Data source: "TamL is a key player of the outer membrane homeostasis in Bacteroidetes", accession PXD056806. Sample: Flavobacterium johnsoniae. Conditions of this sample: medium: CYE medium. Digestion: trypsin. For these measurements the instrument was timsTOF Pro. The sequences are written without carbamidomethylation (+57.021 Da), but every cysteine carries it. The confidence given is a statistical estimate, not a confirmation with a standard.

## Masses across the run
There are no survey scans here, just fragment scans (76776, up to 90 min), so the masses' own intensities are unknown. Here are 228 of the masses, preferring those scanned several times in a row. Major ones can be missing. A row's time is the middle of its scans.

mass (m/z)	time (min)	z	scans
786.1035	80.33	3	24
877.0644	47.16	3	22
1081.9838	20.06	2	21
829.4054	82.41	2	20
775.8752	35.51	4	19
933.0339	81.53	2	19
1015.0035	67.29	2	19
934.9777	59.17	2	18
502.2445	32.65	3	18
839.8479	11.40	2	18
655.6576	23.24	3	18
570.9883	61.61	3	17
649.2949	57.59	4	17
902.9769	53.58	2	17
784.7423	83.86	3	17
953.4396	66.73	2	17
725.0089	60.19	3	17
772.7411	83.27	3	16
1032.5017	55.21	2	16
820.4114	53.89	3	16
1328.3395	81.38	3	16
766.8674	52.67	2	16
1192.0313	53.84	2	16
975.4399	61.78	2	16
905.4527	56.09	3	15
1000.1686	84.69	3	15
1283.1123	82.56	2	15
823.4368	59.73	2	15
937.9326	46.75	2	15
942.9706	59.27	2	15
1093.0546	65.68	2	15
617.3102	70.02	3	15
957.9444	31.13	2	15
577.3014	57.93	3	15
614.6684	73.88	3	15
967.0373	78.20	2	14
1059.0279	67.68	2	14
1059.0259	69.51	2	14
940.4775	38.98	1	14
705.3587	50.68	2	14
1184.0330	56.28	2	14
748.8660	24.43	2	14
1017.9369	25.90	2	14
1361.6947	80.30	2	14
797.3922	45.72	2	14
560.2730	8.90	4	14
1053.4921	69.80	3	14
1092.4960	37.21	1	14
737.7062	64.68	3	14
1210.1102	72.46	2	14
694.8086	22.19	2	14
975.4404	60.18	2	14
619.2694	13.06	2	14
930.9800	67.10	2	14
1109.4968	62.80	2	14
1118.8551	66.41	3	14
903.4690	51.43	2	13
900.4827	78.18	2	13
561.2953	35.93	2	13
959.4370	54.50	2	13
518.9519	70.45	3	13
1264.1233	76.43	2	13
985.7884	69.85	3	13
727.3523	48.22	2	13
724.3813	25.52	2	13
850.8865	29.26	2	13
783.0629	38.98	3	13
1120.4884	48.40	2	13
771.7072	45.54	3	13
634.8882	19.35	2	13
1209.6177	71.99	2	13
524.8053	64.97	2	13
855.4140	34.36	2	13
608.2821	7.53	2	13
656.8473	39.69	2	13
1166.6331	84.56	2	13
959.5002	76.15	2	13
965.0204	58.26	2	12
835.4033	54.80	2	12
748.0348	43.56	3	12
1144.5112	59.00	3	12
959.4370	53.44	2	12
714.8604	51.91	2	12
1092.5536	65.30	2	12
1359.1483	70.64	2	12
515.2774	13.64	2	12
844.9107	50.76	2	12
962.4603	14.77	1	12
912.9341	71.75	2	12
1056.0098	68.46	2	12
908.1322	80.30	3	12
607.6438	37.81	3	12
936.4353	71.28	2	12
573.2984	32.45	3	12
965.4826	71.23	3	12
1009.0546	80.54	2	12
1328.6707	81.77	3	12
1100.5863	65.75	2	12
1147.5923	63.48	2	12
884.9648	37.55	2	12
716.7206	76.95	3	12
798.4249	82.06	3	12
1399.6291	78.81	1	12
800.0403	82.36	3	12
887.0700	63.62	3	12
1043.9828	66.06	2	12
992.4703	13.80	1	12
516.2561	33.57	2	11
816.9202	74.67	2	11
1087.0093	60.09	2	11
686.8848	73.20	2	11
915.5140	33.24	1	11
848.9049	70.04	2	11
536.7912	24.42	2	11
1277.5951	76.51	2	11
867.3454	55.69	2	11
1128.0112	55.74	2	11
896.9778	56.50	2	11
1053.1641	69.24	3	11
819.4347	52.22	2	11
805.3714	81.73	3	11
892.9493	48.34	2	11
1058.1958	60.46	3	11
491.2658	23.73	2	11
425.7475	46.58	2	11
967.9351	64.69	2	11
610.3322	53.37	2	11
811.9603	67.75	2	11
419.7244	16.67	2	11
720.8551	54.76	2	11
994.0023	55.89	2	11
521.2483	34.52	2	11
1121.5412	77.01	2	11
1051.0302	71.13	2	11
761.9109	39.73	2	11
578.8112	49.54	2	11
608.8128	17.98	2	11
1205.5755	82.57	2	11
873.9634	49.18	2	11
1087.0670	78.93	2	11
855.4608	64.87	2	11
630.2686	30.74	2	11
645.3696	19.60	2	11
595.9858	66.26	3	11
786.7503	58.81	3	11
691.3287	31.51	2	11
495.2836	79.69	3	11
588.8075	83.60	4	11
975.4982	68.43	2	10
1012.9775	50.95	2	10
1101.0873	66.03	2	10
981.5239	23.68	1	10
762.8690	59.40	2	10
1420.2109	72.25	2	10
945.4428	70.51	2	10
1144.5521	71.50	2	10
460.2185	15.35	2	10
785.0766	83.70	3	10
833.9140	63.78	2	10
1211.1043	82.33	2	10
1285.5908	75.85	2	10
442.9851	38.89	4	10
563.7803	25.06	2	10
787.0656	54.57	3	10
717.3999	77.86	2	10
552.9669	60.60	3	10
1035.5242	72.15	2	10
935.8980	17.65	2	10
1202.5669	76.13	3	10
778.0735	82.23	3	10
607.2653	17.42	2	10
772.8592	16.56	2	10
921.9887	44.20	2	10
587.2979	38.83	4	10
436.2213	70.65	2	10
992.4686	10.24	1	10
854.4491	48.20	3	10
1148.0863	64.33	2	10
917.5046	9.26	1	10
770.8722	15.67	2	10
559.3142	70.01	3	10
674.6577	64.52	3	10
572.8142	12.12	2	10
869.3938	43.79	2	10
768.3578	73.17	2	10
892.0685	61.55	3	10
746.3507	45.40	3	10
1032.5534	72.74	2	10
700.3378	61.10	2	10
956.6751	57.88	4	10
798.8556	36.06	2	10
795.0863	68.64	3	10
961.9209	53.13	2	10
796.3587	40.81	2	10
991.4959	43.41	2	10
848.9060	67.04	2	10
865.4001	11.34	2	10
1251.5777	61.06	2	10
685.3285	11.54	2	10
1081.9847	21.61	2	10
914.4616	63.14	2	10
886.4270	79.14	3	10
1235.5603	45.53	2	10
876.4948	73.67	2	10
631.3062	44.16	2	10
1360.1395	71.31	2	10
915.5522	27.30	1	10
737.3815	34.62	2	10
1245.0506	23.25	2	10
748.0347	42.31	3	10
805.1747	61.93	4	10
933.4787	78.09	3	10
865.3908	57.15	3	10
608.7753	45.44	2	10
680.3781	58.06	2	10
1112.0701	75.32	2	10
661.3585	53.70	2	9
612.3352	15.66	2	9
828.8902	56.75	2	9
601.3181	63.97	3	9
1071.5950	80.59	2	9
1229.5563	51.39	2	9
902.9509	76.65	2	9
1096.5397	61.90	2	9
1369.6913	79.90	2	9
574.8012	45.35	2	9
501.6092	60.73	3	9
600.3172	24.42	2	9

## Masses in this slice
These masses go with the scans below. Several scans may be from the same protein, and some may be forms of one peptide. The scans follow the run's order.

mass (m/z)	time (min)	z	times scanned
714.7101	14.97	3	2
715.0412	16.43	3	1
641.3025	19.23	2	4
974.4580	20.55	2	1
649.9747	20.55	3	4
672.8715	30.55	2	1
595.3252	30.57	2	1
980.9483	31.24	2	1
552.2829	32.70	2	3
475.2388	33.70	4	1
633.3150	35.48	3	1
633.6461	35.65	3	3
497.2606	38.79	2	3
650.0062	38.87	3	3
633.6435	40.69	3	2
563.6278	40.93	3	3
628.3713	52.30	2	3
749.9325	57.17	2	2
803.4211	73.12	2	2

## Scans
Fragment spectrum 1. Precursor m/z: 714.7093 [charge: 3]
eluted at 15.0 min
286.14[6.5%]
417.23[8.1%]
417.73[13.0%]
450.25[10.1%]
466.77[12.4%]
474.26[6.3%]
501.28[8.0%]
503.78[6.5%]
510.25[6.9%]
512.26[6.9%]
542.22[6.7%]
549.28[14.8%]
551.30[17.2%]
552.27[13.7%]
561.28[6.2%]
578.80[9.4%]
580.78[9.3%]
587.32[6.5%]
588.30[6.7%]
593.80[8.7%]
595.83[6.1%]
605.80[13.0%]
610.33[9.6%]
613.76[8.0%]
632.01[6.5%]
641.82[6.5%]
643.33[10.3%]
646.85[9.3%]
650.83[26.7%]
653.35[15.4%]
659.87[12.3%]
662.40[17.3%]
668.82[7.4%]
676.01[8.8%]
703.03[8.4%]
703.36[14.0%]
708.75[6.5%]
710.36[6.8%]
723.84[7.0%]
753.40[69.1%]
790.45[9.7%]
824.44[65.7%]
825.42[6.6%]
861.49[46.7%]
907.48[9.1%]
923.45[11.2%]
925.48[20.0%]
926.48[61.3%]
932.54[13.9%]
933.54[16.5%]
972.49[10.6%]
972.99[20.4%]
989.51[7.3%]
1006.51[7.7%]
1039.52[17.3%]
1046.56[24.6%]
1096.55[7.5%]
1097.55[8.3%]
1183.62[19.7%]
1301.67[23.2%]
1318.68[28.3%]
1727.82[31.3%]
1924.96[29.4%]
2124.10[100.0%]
Fragment ions: 450.25 -> y4 | 551.30 -> y5 | 753.40 -> y7 | 824.44 -> y8 | 925.48 -> y9 | 1039.52 -> y10 | 1096.55 -> y11 | 605.80 -> y12^2 | 972.49 -> y19^2 | 662.40 -> b6 | 790.45 -> b7 | 861.49 -> b8 | 932.54 -> b9 | 466.77 -> b9^2 | 1046.56 -> b10 | 1318.68 -> b13 | 907.48 -> y9-18 | 1727.82 -> y17-18 | 1301.67 -> b13-17 | 650.83 -> b13-18^2 | 989.51 -> b20-18^2 | 1097.55 -> y11 isotope
Rank 1: VVVVHQQAANGNTATTTTTTK
Confidence: 0.99
Protein: Hypothetical lipoprotein (Fjoh_0505, A5FMM3)

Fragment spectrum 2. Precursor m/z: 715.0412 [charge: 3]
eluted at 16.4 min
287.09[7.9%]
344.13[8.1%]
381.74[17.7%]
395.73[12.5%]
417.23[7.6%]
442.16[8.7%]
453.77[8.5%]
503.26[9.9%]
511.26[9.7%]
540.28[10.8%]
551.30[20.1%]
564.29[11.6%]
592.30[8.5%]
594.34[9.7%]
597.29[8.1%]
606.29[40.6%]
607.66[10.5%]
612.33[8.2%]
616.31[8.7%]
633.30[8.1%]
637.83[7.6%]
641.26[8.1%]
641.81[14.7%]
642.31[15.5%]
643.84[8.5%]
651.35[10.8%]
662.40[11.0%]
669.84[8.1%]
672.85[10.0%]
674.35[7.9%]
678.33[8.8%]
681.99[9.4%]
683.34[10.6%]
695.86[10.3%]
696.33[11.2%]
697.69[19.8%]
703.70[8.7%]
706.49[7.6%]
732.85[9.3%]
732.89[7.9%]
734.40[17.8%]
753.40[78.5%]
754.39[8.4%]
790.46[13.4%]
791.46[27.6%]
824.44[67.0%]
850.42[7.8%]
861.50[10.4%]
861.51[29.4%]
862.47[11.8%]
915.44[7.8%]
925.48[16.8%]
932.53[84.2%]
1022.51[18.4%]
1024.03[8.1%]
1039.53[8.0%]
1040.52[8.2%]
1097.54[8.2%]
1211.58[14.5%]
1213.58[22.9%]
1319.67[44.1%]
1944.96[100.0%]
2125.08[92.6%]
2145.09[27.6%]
Fragment ions: 551.30 -> y5 | 753.40 -> y7 | 824.44 -> y8 | 925.48 -> y9 | 1040.52 -> y10 | 1097.54 -> y11 | 1211.58 -> y12 | 606.29 -> y12^2 | 641.81 -> y13^2 | 1944.96 -> y19 | 1022.51 -> y20^2 | 662.40 -> b6 | 790.46 -> b7 | 395.73 -> b7^2 | 861.50 -> b8 | 932.53 -> b9 | 1319.67 -> b13 | 695.86 -> b14^2 | 597.29 -> y12-18^2 | 633.30 -> y13-17^2 | 732.85 -> y15-17^2 | 651.35 -> b13-18^2 | 642.31 -> y13^2 isotope
Rank 1: VVVVHQQAANGN(deam)TATTTTTTK
Confidence: 0.50
Other candidates: VVVVHQQAAN(deam)GNTATTTTTTK [0.35]
Protein: Hypothetical lipoprotein (Fjoh_0505, A5FMM3)

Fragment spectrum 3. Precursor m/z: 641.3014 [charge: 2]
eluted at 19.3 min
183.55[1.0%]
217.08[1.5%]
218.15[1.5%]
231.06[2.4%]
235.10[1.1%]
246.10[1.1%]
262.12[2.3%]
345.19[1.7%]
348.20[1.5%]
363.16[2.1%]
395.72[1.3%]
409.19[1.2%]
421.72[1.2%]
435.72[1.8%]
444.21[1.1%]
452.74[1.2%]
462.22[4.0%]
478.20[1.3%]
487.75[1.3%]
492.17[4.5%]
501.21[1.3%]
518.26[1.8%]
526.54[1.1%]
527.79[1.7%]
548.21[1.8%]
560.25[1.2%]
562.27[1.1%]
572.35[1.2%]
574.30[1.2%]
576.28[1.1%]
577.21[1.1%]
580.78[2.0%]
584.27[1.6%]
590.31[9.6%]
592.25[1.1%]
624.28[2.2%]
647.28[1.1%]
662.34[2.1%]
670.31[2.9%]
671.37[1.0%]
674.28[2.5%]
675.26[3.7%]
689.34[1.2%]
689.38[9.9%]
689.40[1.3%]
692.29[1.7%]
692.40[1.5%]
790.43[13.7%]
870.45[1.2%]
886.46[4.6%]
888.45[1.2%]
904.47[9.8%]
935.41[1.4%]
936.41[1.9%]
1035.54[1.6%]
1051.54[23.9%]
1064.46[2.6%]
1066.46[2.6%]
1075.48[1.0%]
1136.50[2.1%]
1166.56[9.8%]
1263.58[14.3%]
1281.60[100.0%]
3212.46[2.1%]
Fragment ions: 218.15 -> y2 | 462.22 -> y4 | 590.31 -> y5 | 689.38 -> y6 | 345.19 -> y6^2 | 790.43 -> y7 | 395.72 -> y7^2 | 904.47 -> y8 | 452.74 -> y8^2 | 1051.54 -> y9 | 1166.56 -> y10 | 231.06 -> b2 | 492.17 -> b4 | 692.29 -> b6 | 935.41 -> b8 | 1064.46 -> b9 | 444.21 -> y4-18 | 671.37 -> y6-18 | 886.46 -> y8-18 | 674.28 -> b6-18 | 675.26 -> b6-17 | 1281.60 -> precursor | 363.16 -> FNT internal
Rank 1: DDFNTVKDEAK
Confidence: 0.99
Protein: Gas vesicle protein (Fjoh_2313, A5FHH2)

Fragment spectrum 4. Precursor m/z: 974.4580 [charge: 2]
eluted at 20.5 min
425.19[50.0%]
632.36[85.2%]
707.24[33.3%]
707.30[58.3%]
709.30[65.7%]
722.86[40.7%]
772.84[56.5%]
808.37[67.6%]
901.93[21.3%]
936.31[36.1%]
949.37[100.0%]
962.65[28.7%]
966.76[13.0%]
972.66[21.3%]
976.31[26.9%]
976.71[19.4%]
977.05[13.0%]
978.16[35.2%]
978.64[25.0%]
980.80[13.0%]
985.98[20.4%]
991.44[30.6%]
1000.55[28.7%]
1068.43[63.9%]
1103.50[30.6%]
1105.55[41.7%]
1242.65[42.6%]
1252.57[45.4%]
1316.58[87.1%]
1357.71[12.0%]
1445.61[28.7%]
Fragment ions: 632.36 -> y6 | 707.24 -> b8 | 949.37 -> b10 | 1316.58 -> b13 | 1445.61 -> b14 | 772.84 -> b15^2 | 1068.43 -> b11-18
Rank 1: GDSSSASDNKHMVEVAVSK
Confidence: 0.90
Protein: Short-chain dehydrogenase/reductase SDR (Fjoh_0075, A5FNW1)

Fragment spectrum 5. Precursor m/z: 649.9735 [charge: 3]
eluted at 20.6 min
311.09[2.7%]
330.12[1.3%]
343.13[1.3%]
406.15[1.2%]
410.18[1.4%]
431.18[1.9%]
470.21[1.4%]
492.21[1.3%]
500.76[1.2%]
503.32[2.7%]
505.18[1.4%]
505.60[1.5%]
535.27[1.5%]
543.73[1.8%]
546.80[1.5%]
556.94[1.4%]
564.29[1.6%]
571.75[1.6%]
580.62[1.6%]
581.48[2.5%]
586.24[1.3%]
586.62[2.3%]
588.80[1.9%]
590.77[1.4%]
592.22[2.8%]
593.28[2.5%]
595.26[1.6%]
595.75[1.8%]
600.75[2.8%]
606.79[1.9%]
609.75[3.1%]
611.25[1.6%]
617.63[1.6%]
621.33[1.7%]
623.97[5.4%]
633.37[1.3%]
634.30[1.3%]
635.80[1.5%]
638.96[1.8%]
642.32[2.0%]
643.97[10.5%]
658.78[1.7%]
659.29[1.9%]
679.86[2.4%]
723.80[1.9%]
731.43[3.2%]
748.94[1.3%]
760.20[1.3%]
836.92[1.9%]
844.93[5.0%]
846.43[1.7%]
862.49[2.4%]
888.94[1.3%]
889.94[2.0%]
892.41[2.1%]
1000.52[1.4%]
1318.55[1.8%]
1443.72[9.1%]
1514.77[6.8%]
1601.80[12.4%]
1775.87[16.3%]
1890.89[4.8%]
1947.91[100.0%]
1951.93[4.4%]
Fragment ions: 503.32 -> y5 | 731.43 -> y7 | 621.33 -> y11^2 | 1443.72 -> y13 | 1514.77 -> y14 | 1601.80 -> y15 | 844.93 -> y16^2 | 1775.87 -> y17 | 1890.89 -> y18 | 505.18 -> b6 | 592.22 -> b7 | 543.73 -> b11^2 | 658.78 -> b13^2 | 892.41 -> b18-18^2 | 643.97 -> precursor-18^3 | 1947.91 -> precursor
Rank 1: GDSSSASDNKHMVEVAVSK
Confidence: 0.99
Protein: Short-chain dehydrogenase/reductase SDR (Fjoh_0075, A5FNW1)

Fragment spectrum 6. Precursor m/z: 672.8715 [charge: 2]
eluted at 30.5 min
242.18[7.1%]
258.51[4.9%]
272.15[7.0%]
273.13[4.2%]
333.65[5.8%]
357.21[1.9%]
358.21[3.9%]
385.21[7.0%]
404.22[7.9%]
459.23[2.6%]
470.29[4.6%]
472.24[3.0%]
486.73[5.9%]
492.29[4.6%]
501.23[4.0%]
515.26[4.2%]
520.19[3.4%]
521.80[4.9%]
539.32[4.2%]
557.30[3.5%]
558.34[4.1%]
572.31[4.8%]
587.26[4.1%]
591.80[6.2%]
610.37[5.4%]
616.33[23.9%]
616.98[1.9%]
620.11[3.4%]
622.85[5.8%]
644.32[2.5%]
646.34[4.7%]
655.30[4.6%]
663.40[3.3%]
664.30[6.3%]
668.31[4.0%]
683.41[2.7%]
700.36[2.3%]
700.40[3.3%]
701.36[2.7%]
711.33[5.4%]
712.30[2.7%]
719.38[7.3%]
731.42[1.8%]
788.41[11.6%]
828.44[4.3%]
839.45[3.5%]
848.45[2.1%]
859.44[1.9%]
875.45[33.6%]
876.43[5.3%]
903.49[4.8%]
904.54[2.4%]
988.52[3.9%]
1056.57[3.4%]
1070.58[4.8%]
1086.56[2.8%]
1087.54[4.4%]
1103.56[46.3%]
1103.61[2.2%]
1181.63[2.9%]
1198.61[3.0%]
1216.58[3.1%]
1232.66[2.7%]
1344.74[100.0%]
Fragment ions: 404.22 -> y3 | 646.34 -> y5 | 788.41 -> y7 | 875.45 -> y8 | 988.52 -> y9 | 1103.56 -> y10 | 616.33 -> y11^2 | 242.18 -> b2 | 357.21 -> b3 | 470.29 -> b4 | 828.44 -> b8 | 700.36 -> y6-17 | 539.32 -> b5-18 | 610.37 -> b6-18 | 1344.74 -> precursor | 385.21 -> AAEL internal
Rank 1: IKDLSAAELQEK
Confidence: 0.99
Protein: Large ribosomal subunit protein uL29 (rpmC, A5FMZ2)

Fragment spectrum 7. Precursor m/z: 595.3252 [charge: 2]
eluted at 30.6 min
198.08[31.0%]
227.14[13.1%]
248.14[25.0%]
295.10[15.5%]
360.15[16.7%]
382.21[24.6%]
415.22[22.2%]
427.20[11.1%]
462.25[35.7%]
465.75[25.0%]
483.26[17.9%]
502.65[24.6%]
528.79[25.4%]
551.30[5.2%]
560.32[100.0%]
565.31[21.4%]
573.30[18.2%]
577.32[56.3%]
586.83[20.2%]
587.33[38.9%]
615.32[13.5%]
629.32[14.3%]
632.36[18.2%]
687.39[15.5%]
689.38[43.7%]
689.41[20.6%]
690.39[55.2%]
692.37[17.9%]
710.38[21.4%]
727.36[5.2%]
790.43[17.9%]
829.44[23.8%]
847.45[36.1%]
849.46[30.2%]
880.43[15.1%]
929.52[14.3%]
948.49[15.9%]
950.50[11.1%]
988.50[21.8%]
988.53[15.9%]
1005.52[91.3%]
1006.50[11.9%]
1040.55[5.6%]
Fragment ions: 462.25 -> y4 | 632.36 -> y6 | 689.38 -> y7 | 790.43 -> y8 | 847.45 -> y9 | 948.49 -> y10 | 1005.52 -> y11 | 829.44 -> y9-18 | 415.22 -> y9-18^2 | 465.75 -> y10-18^2 | 382.21 -> b5-18 | 710.38 -> b9-18
Rank 1: ALGTGTGAVIDSK
Confidence: 0.99
Protein: Hypothetical lipoprotein (Fjoh_0505, A5FMM3)

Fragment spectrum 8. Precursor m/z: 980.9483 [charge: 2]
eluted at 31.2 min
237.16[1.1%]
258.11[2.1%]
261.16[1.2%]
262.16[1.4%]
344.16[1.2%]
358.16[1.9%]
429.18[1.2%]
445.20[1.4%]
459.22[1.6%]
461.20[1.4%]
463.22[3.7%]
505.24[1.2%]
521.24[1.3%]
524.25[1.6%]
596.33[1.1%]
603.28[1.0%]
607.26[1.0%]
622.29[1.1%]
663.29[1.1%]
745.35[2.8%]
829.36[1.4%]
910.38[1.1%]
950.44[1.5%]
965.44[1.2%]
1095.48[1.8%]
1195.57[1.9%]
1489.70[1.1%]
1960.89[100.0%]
Fragment ions: 261.16 -> y2 | 463.22 -> y4 | 910.38 -> y9 | 1095.48 -> y11 | 445.20 -> y4-18 | 603.28 -> y6-18 | 1960.89 -> precursor
Rank 1: ASGGEAFFVKGDSSSASDNK
Confidence: 0.60
Protein: Short-chain dehydrogenase/reductase SDR (Fjoh_0075, A5FNW1), if the peptide is right

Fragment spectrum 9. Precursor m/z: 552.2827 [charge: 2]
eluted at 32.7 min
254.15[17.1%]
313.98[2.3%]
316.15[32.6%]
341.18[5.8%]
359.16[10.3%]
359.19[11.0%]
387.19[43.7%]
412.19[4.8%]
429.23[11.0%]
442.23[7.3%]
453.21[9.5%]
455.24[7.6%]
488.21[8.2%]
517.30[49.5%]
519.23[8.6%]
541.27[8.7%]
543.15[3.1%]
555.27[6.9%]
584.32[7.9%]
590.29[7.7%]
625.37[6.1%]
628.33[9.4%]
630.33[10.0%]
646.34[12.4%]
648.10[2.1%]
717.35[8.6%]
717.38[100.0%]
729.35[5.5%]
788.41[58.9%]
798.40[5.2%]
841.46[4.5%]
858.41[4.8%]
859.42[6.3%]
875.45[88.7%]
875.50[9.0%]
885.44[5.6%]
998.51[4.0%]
Relative to scan 6, the neutral mass is about 241.18 Da lighter. Recurring here: scan 6's y5, y7 and y8.
Fragment ions: 517.30 -> y4 | 646.34 -> y5 | 717.38 -> y6 | 359.19 -> y6^2 | 788.41 -> y7 | 875.45 -> y8 | 316.15 -> b3 | 387.19 -> b4 | 628.33 -> y5-18 | 429.23 -> y8-18^2 | 359.16 -> SAAE internal | 442.23 -> AELQ internal
Rank 1: DLSAAELQEK
Confidence: 0.99
Protein: Large ribosomal subunit protein uL29 (rpmC, A5FMZ2)

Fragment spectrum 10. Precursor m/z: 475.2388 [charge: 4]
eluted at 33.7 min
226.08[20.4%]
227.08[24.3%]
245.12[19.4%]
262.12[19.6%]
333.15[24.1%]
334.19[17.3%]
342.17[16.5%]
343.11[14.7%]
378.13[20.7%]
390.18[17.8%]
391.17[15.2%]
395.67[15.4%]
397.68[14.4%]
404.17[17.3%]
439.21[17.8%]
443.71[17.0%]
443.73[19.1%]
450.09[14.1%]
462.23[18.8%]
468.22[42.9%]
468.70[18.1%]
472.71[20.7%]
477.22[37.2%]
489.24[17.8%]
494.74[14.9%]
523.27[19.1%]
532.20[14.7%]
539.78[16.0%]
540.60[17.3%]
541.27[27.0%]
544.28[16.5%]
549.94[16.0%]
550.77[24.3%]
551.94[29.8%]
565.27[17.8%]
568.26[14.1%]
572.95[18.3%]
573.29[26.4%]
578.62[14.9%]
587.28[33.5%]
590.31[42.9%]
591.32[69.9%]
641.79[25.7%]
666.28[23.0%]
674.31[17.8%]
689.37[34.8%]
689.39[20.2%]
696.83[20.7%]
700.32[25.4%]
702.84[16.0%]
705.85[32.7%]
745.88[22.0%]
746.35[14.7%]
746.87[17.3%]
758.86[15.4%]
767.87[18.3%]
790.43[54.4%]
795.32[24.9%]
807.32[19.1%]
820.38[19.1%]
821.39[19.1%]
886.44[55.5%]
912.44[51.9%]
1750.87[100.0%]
Against scan 3, the neutral mass is about 616.34 Da heavier. The peaks in common include scan 3's y4, y5, y6 and y7.
Fragment ions: 462.23 -> y4 | 590.31 -> y5 | 689.39 -> y6 | 790.43 -> y7 | 1750.87 -> y15 | 262.12 -> b2 | 390.18 -> b3 | 573.29 -> y5-17 | 443.73 -> y8-18^2 | 696.83 -> y12-17^2 | 745.88 -> y13-18^2 | 767.87 -> b13-17^2 | 378.13 -> DDF internal
Rank 1: FNQVKDDFNTVKDEAK
Confidence: 0.90
Protein: Gas vesicle protein (Fjoh_2313, A5FHH2)

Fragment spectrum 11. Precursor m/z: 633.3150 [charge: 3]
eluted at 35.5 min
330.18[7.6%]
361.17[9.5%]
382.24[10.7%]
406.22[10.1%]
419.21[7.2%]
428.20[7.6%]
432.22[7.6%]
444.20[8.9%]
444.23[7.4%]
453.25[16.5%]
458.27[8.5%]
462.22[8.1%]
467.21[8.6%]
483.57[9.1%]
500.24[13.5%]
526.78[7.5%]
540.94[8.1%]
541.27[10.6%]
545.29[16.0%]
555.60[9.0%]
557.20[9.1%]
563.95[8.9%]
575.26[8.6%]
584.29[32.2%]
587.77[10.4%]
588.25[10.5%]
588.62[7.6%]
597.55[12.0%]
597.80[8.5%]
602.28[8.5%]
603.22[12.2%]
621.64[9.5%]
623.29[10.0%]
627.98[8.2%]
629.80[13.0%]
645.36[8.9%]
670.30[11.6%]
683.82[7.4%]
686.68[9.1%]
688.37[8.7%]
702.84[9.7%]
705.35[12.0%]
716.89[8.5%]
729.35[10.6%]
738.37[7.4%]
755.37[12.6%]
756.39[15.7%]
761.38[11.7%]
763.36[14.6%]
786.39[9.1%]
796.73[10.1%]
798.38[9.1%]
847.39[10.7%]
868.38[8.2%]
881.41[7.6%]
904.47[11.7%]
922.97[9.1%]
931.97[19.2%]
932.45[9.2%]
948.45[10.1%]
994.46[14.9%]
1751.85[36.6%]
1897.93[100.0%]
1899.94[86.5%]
Relative to scan 3, the neutral mass is about 616.33 Da heavier. Recurring here: scan 3's y4 and y8. Moved by the same mass: that scan's b2 to 847.39 (b7 here).
Fragment ions: 462.22 -> y4 | 904.47 -> y8 | 705.35 -> y12^2 | 584.29 -> y15^3 | 847.39 -> b7 | 994.46 -> b8 | 1751.85 -> b15 | 444.20 -> y4-18 | 444.23 -> y8-17^2 | 1897.93 -> precursor
Rank 1: FNQVKDDFNTVKDEAK
Confidence: 0.90
Protein: Gas vesicle protein (Fjoh_2313, A5FHH2)

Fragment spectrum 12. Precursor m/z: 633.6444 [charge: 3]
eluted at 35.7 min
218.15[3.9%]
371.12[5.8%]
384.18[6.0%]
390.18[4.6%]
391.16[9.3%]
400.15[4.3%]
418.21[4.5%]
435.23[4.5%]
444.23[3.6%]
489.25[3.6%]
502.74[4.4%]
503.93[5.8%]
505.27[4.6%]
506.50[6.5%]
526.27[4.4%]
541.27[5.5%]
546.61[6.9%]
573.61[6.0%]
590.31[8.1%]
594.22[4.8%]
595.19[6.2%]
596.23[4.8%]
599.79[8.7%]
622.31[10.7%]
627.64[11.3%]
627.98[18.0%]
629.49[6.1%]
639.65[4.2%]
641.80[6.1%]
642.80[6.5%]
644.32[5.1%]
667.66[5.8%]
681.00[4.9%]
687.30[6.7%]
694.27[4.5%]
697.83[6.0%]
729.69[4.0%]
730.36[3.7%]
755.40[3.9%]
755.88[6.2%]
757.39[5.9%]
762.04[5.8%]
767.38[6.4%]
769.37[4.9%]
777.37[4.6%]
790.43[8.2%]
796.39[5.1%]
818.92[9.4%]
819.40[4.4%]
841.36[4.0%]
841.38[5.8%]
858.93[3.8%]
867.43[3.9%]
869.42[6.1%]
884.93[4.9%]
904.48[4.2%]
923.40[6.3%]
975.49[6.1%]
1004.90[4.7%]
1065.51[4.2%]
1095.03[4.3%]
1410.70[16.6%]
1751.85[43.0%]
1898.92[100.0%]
Fragment ions: 218.15 -> y2 | 590.31 -> y5 | 790.43 -> y7 | 904.48 -> y8 | 526.27 -> y9^2 | 818.92 -> y14^2 | 1751.85 -> y15 | 391.16 -> b3 | 841.38 -> b14^2 | 444.23 -> y8-17^2 | 867.43 -> y15-18^2 | 627.64 -> precursor-18^3 | 627.98 -> precursor-17^3
Rank 1: FN(deam)QVKDDFNTVKDEAK
Confidence: 0.45
Other candidates: FNQ(deam)VKDDFNTVKDEAK [0.20]
Protein: Gas vesicle protein (Fjoh_2313, A5FHH2), if the peptide is right

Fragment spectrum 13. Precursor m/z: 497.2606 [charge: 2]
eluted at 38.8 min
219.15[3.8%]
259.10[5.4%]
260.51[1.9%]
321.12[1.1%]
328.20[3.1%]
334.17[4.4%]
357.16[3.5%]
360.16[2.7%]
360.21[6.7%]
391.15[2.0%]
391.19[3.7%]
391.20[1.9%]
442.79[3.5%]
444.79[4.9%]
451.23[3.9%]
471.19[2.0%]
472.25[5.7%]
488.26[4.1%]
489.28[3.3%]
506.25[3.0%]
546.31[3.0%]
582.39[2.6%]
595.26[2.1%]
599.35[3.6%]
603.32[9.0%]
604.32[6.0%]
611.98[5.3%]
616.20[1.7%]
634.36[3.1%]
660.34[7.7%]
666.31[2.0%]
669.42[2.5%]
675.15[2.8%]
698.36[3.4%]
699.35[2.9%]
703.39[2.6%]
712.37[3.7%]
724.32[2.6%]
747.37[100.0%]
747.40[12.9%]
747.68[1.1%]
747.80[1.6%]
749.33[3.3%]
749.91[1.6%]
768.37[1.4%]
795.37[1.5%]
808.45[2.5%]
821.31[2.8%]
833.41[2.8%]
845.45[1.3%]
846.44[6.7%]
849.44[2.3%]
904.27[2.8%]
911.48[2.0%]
Fragment ions: 489.28 -> y5 | 546.31 -> y6 | 603.32 -> y7 | 660.34 -> y8 | 747.37 -> y9 | 846.44 -> y10 | 334.17 -> b3 | 391.19 -> b4 | 328.20 -> y3-17 | 472.25 -> y5-17 | 219.15 -> a2 | 488.26 -> precursor-18^2
Rank 1: FVSGGGSGIGR
Confidence: 0.99
Protein: Short-chain dehydrogenase/reductase SDR (Fjoh_0075, A5FNW1)

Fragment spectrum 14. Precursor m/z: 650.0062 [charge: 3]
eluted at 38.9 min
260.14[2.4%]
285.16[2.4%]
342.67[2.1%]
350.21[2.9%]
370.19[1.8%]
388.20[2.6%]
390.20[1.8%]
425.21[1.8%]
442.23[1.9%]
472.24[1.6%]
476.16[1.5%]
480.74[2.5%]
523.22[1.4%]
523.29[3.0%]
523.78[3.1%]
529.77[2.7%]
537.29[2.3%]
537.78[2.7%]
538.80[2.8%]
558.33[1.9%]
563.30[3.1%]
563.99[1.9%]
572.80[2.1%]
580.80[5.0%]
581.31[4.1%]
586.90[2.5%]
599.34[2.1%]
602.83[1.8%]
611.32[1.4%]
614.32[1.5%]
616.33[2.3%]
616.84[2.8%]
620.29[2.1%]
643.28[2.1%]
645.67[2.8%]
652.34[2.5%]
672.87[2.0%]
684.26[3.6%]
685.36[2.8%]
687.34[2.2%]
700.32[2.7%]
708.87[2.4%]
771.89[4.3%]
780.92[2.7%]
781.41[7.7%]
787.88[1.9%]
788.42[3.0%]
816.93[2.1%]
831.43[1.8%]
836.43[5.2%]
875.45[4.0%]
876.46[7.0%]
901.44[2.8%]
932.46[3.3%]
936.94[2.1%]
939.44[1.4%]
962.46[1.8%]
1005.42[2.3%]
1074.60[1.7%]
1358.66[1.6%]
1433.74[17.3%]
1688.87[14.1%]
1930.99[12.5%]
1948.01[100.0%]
Fragment ions: 788.42 -> y7 | 875.45 -> y8 | 672.87 -> y12^2 | 780.92 -> y14^2 | 1688.87 -> y15 | 260.14 -> b2 | 388.20 -> b3 | 480.74 -> b8^2 | 537.29 -> b9^2 | 580.80 -> b10^2 | 616.33 -> b11^2 | 901.44 -> b16^2 | 771.89 -> y14-18^2 | 836.43 -> y15-17^2 | 370.19 -> b3-18 | 700.32 -> b6-17 | 472.24 -> b8-17^2 | 1948.01 -> precursor | 616.84 -> b11^2 isotope
Rank 1: MKQSEIKDLSAAELQEK
Confidence: 0.99
Protein: Large ribosomal subunit protein uL29 (rpmC, A5FMZ2)

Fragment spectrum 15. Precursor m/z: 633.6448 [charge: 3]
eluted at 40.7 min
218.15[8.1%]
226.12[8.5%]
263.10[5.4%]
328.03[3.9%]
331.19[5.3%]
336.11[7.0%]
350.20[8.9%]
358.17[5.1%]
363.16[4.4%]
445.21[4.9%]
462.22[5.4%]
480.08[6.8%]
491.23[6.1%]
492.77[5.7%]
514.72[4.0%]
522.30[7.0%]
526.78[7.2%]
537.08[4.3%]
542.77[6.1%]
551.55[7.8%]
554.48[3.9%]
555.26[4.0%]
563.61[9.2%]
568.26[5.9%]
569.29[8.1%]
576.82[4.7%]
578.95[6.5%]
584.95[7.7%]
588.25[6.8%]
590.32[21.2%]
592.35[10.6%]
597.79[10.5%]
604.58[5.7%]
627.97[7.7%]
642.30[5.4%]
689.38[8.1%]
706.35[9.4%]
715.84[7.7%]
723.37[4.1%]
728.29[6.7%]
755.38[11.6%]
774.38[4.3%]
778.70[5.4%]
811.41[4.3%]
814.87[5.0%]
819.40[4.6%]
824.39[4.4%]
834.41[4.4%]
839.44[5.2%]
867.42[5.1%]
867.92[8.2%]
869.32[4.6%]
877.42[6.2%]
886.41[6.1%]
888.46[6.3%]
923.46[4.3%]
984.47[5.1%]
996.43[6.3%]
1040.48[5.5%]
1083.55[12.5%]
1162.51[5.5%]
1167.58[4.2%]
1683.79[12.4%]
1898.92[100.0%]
Fragment ions: 218.15 -> y2 | 462.22 -> y4 | 590.32 -> y5 | 689.38 -> y6 | 755.38 -> y13^2 | 819.40 -> y14^2 | 555.26 -> b9^2 | 867.42 -> y15-18^2 | 358.17 -> b6-17^2 | 867.92 -> b15-18^2 | 627.97 -> precursor-17^3 | 1898.92 -> precursor
Rank 1: FNQVKDDFN(deam)TVKDEAK
Confidence: 0.50
Other candidates: FN(deam)QVKDDFNTVKDEAK [0.10]
Protein: Gas vesicle protein (Fjoh_2313, A5FHH2), if the peptide is right

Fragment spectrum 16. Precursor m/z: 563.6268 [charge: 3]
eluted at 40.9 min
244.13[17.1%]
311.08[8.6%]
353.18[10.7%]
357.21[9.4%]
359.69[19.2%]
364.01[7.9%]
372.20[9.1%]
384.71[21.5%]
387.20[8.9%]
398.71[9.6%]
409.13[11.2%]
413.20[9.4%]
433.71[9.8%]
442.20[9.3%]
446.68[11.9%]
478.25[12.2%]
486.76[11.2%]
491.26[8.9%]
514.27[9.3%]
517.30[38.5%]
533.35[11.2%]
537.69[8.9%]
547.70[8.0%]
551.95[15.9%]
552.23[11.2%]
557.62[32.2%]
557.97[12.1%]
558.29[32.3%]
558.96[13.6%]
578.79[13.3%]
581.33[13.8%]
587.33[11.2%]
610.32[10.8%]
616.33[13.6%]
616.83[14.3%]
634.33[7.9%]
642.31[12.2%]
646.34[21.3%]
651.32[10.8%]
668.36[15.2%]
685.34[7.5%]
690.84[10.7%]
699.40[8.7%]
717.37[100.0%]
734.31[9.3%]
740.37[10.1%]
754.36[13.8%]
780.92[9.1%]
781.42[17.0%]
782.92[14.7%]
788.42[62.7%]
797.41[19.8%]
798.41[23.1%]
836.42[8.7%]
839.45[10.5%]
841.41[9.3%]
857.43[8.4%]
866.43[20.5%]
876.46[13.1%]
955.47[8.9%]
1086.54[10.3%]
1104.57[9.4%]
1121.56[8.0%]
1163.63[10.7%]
Compared with scan 14, the neutral mass is about 259.14 Da lighter. The peaks in common include that scan's y7 and y14^2. Shifted by that mass, divided by the ion's charge: scan 14's b11^2 to 486.76 (b9^2 here).
Fragment ions: 517.30 -> y4 | 646.34 -> y5 | 717.37 -> y6 | 788.42 -> y7 | 616.33 -> y11^2 | 780.92 -> y14^2 | 486.76 -> b9^2 | 857.43 -> y8-18 | 1086.54 -> y10-17 | 797.41 -> b7-17 | 398.71 -> b7-18^2 | 955.47 -> b9-17 | 478.25 -> b9-17^2 | 634.33 -> b12-18^2 | 557.62 -> precursor-18^3 | 357.21 -> IKD internal | 616.83 -> y11^2 isotope | 781.42 -> y14^2 isotope
Rank 1: QSEIKDLSAAELQEK
Confidence: 0.90
Protein: Large ribosomal subunit protein uL29 (rpmC, A5FMZ2)

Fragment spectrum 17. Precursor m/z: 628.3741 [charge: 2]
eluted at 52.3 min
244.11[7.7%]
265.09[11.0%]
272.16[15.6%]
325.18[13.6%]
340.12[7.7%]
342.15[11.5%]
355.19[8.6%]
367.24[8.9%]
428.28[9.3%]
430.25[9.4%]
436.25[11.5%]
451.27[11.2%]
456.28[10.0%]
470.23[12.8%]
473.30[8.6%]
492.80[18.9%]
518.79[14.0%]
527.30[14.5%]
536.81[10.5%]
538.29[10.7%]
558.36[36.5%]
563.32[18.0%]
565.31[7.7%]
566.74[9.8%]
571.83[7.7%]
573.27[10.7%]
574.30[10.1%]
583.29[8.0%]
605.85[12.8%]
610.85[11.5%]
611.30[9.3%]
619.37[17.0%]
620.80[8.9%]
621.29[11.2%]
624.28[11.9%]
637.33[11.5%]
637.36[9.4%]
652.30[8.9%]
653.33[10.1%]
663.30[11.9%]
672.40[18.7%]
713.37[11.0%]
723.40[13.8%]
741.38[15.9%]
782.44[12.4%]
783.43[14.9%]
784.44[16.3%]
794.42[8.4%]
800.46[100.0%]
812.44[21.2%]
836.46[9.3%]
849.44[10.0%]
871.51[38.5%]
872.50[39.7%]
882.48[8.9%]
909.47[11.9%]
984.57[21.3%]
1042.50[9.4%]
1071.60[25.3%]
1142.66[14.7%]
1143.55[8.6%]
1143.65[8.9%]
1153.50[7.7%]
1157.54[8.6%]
Fragment ions: 558.36 -> y5 | 672.40 -> y6 | 800.46 -> y7 | 871.51 -> y8 | 436.25 -> y8^2 | 984.57 -> y9 | 492.80 -> y9^2 | 1071.60 -> y10 | 1142.66 -> y11 | 571.83 -> y11^2 | 272.16 -> b3 | 456.28 -> b5 | 812.44 -> b8 | 783.43 -> y7-17 | 527.30 -> y10-18^2 | 563.32 -> y11-17^2 | 367.24 -> b4-18 | 794.42 -> b8-18 | 619.37 -> precursor-18^2 | 470.23 -> QNNL internal
Rank 1: IASLAQNNLLAK
Confidence: 0.99
Protein: Release factor glutamine methyltransferase (prmC, A5F9R7)

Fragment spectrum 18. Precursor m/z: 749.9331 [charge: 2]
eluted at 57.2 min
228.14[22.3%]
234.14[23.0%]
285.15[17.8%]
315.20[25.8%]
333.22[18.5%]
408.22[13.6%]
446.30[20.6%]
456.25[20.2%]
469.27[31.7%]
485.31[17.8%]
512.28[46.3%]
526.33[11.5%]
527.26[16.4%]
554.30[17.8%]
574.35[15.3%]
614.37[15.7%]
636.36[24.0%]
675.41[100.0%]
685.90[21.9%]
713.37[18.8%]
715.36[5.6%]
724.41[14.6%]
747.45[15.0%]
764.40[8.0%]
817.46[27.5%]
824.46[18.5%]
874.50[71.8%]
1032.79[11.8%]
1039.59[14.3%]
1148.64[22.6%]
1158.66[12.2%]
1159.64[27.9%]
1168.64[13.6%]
Fragment ions: 234.14 -> y2 | 333.22 -> y3 | 446.30 -> y4 | 574.35 -> y6 | 675.41 -> y7 | 817.46 -> y9 | 874.50 -> y10 | 1158.66 -> y14 | 636.36 -> y15^2 | 685.90 -> y16^2 | 228.14 -> b3 | 469.27 -> b6 | 824.46 -> b11 | 315.20 -> y3-18 | 1148.64 -> b15-18
Rank 1: GAVIGAGVGAATGAIVSK
Confidence: 0.99
Protein: Hypothetical lipoprotein (Fjoh_0505, A5FMM3)

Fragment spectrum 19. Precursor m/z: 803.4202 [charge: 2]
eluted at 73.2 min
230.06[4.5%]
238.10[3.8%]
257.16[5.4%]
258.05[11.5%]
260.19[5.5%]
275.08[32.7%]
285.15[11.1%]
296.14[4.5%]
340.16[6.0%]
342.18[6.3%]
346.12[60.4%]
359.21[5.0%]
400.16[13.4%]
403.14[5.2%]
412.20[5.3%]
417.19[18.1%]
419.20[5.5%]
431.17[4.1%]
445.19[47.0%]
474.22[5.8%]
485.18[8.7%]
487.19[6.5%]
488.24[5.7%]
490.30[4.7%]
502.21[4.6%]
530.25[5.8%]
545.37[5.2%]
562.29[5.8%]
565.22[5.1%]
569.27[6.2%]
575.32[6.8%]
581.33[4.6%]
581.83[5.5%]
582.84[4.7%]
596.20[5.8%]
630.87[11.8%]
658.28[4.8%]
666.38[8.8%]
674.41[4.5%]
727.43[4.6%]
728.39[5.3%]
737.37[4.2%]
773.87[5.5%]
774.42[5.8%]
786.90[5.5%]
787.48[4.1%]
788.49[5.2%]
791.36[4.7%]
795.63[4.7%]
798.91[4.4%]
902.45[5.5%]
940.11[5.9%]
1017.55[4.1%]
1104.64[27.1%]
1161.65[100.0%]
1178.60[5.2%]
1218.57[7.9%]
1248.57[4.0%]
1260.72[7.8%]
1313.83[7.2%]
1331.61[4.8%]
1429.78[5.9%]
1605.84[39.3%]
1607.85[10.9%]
Fragment ions: 545.37 -> y5 | 674.41 -> y6 | 787.48 -> y7 | 1104.64 -> y10 | 1161.65 -> y11 | 581.33 -> y11^2 | 1260.72 -> y12 | 630.87 -> y12^2 | 666.38 -> y13^2 | 275.08 -> b2 | 346.12 -> b3 | 445.19 -> b4 | 502.21 -> b5 | 258.05 -> b2-17 | 485.18 -> b5-17 | 417.19 -> a4 | 474.22 -> a5 | 1605.84 -> precursor | 342.18 -> NAVG internal | 581.83 -> y11^2 isotope
Rank 1: CNAVGPGYIETALLK
Confidence: 0.99
Protein: Short-chain dehydrogenase/reductase SDR (Fjoh_0075, A5FNW1)

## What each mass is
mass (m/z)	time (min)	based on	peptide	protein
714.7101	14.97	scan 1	VVVVHQQAANGNTATTTTTTK	Hypothetical lipoprotein (A5FMM3)
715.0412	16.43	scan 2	VVVVHQQAANGN(deam)TATTTTTTK (site uncertain)	Hypothetical lipoprotein (A5FMM3)
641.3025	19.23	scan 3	DDFNTVKDEAK	Gas vesicle protein (A5FHH2)
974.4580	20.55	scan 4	GDSSSASDNKHMVEVAVSK	Short-chain dehydrogenase/reductase SDR (A5FNW1)
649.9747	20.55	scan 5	GDSSSASDNKHMVEVAVSK	Short-chain dehydrogenase/reductase SDR (A5FNW1)
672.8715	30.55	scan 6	IKDLSAAELQEK	rpmC
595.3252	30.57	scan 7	ALGTGTGAVIDSK	Hypothetical lipoprotein (A5FMM3)
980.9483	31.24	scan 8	ASGGEAFFVKGDSSSASDNK (uncertain)	Short-chain dehydrogenase/reductase SDR (A5FNW1), if the peptide is right
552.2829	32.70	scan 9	DLSAAELQEK	rpmC
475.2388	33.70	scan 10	FNQVKDDFNTVKDEAK	Gas vesicle protein (A5FHH2)
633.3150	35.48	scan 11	FNQVKDDFNTVKDEAK	Gas vesicle protein (A5FHH2)
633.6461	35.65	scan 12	FN(deam)QVKDDFNTVKDEAK (only a guess)	Gas vesicle protein (A5FHH2), if the peptide is right
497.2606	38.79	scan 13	FVSGGGSGIGR	Short-chain dehydrogenase/reductase SDR (A5FNW1)
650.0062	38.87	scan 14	MKQSEIKDLSAAELQEK	rpmC
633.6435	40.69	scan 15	FNQVKDDFN(deam)TVKDEAK (only a guess)	Gas vesicle protein (A5FHH2), if the peptide is right
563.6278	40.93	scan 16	QSEIKDLSAAELQEK	rpmC
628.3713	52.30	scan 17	IASLAQNNLLAK	prmC
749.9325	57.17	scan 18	GAVIGAGVGAATGAIVSK	Hypothetical lipoprotein (A5FMM3)
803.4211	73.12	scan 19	CNAVGPGYIETALLK	Short-chain dehydrogenase/reductase SDR (A5FNW1)

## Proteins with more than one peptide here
- Scans 1, 2, 7 and 18: 3 peptides of Hypothetical lipoprotein (Fjoh_0505, A5FMM3). These scans cover residues 68-88, 98-115 and 130-142 of its 147 residues.
- Scans 3, 10 and 11: 2 peptides of Gas vesicle protein (Fjoh_2313, A5FHH2). These scans cover residues 73-88 of its 94 residues. Scans 12 and 15 may belong here too.
- Scans 4, 5, 13 and 19: 3 peptides of Short-chain dehydrogenase/reductase SDR (Fjoh_0075, A5FNW1). These scans cover residues 10-20, 62-80 and 181-195 of its 250 residues. Scan 8 may belong here too.
- Scans 6, 9, 14 and 16: 4 peptides of Large ribosomal subunit protein uL29 (rpmC, A5FMZ2). These scans cover residues 1-17 of its 63 residues.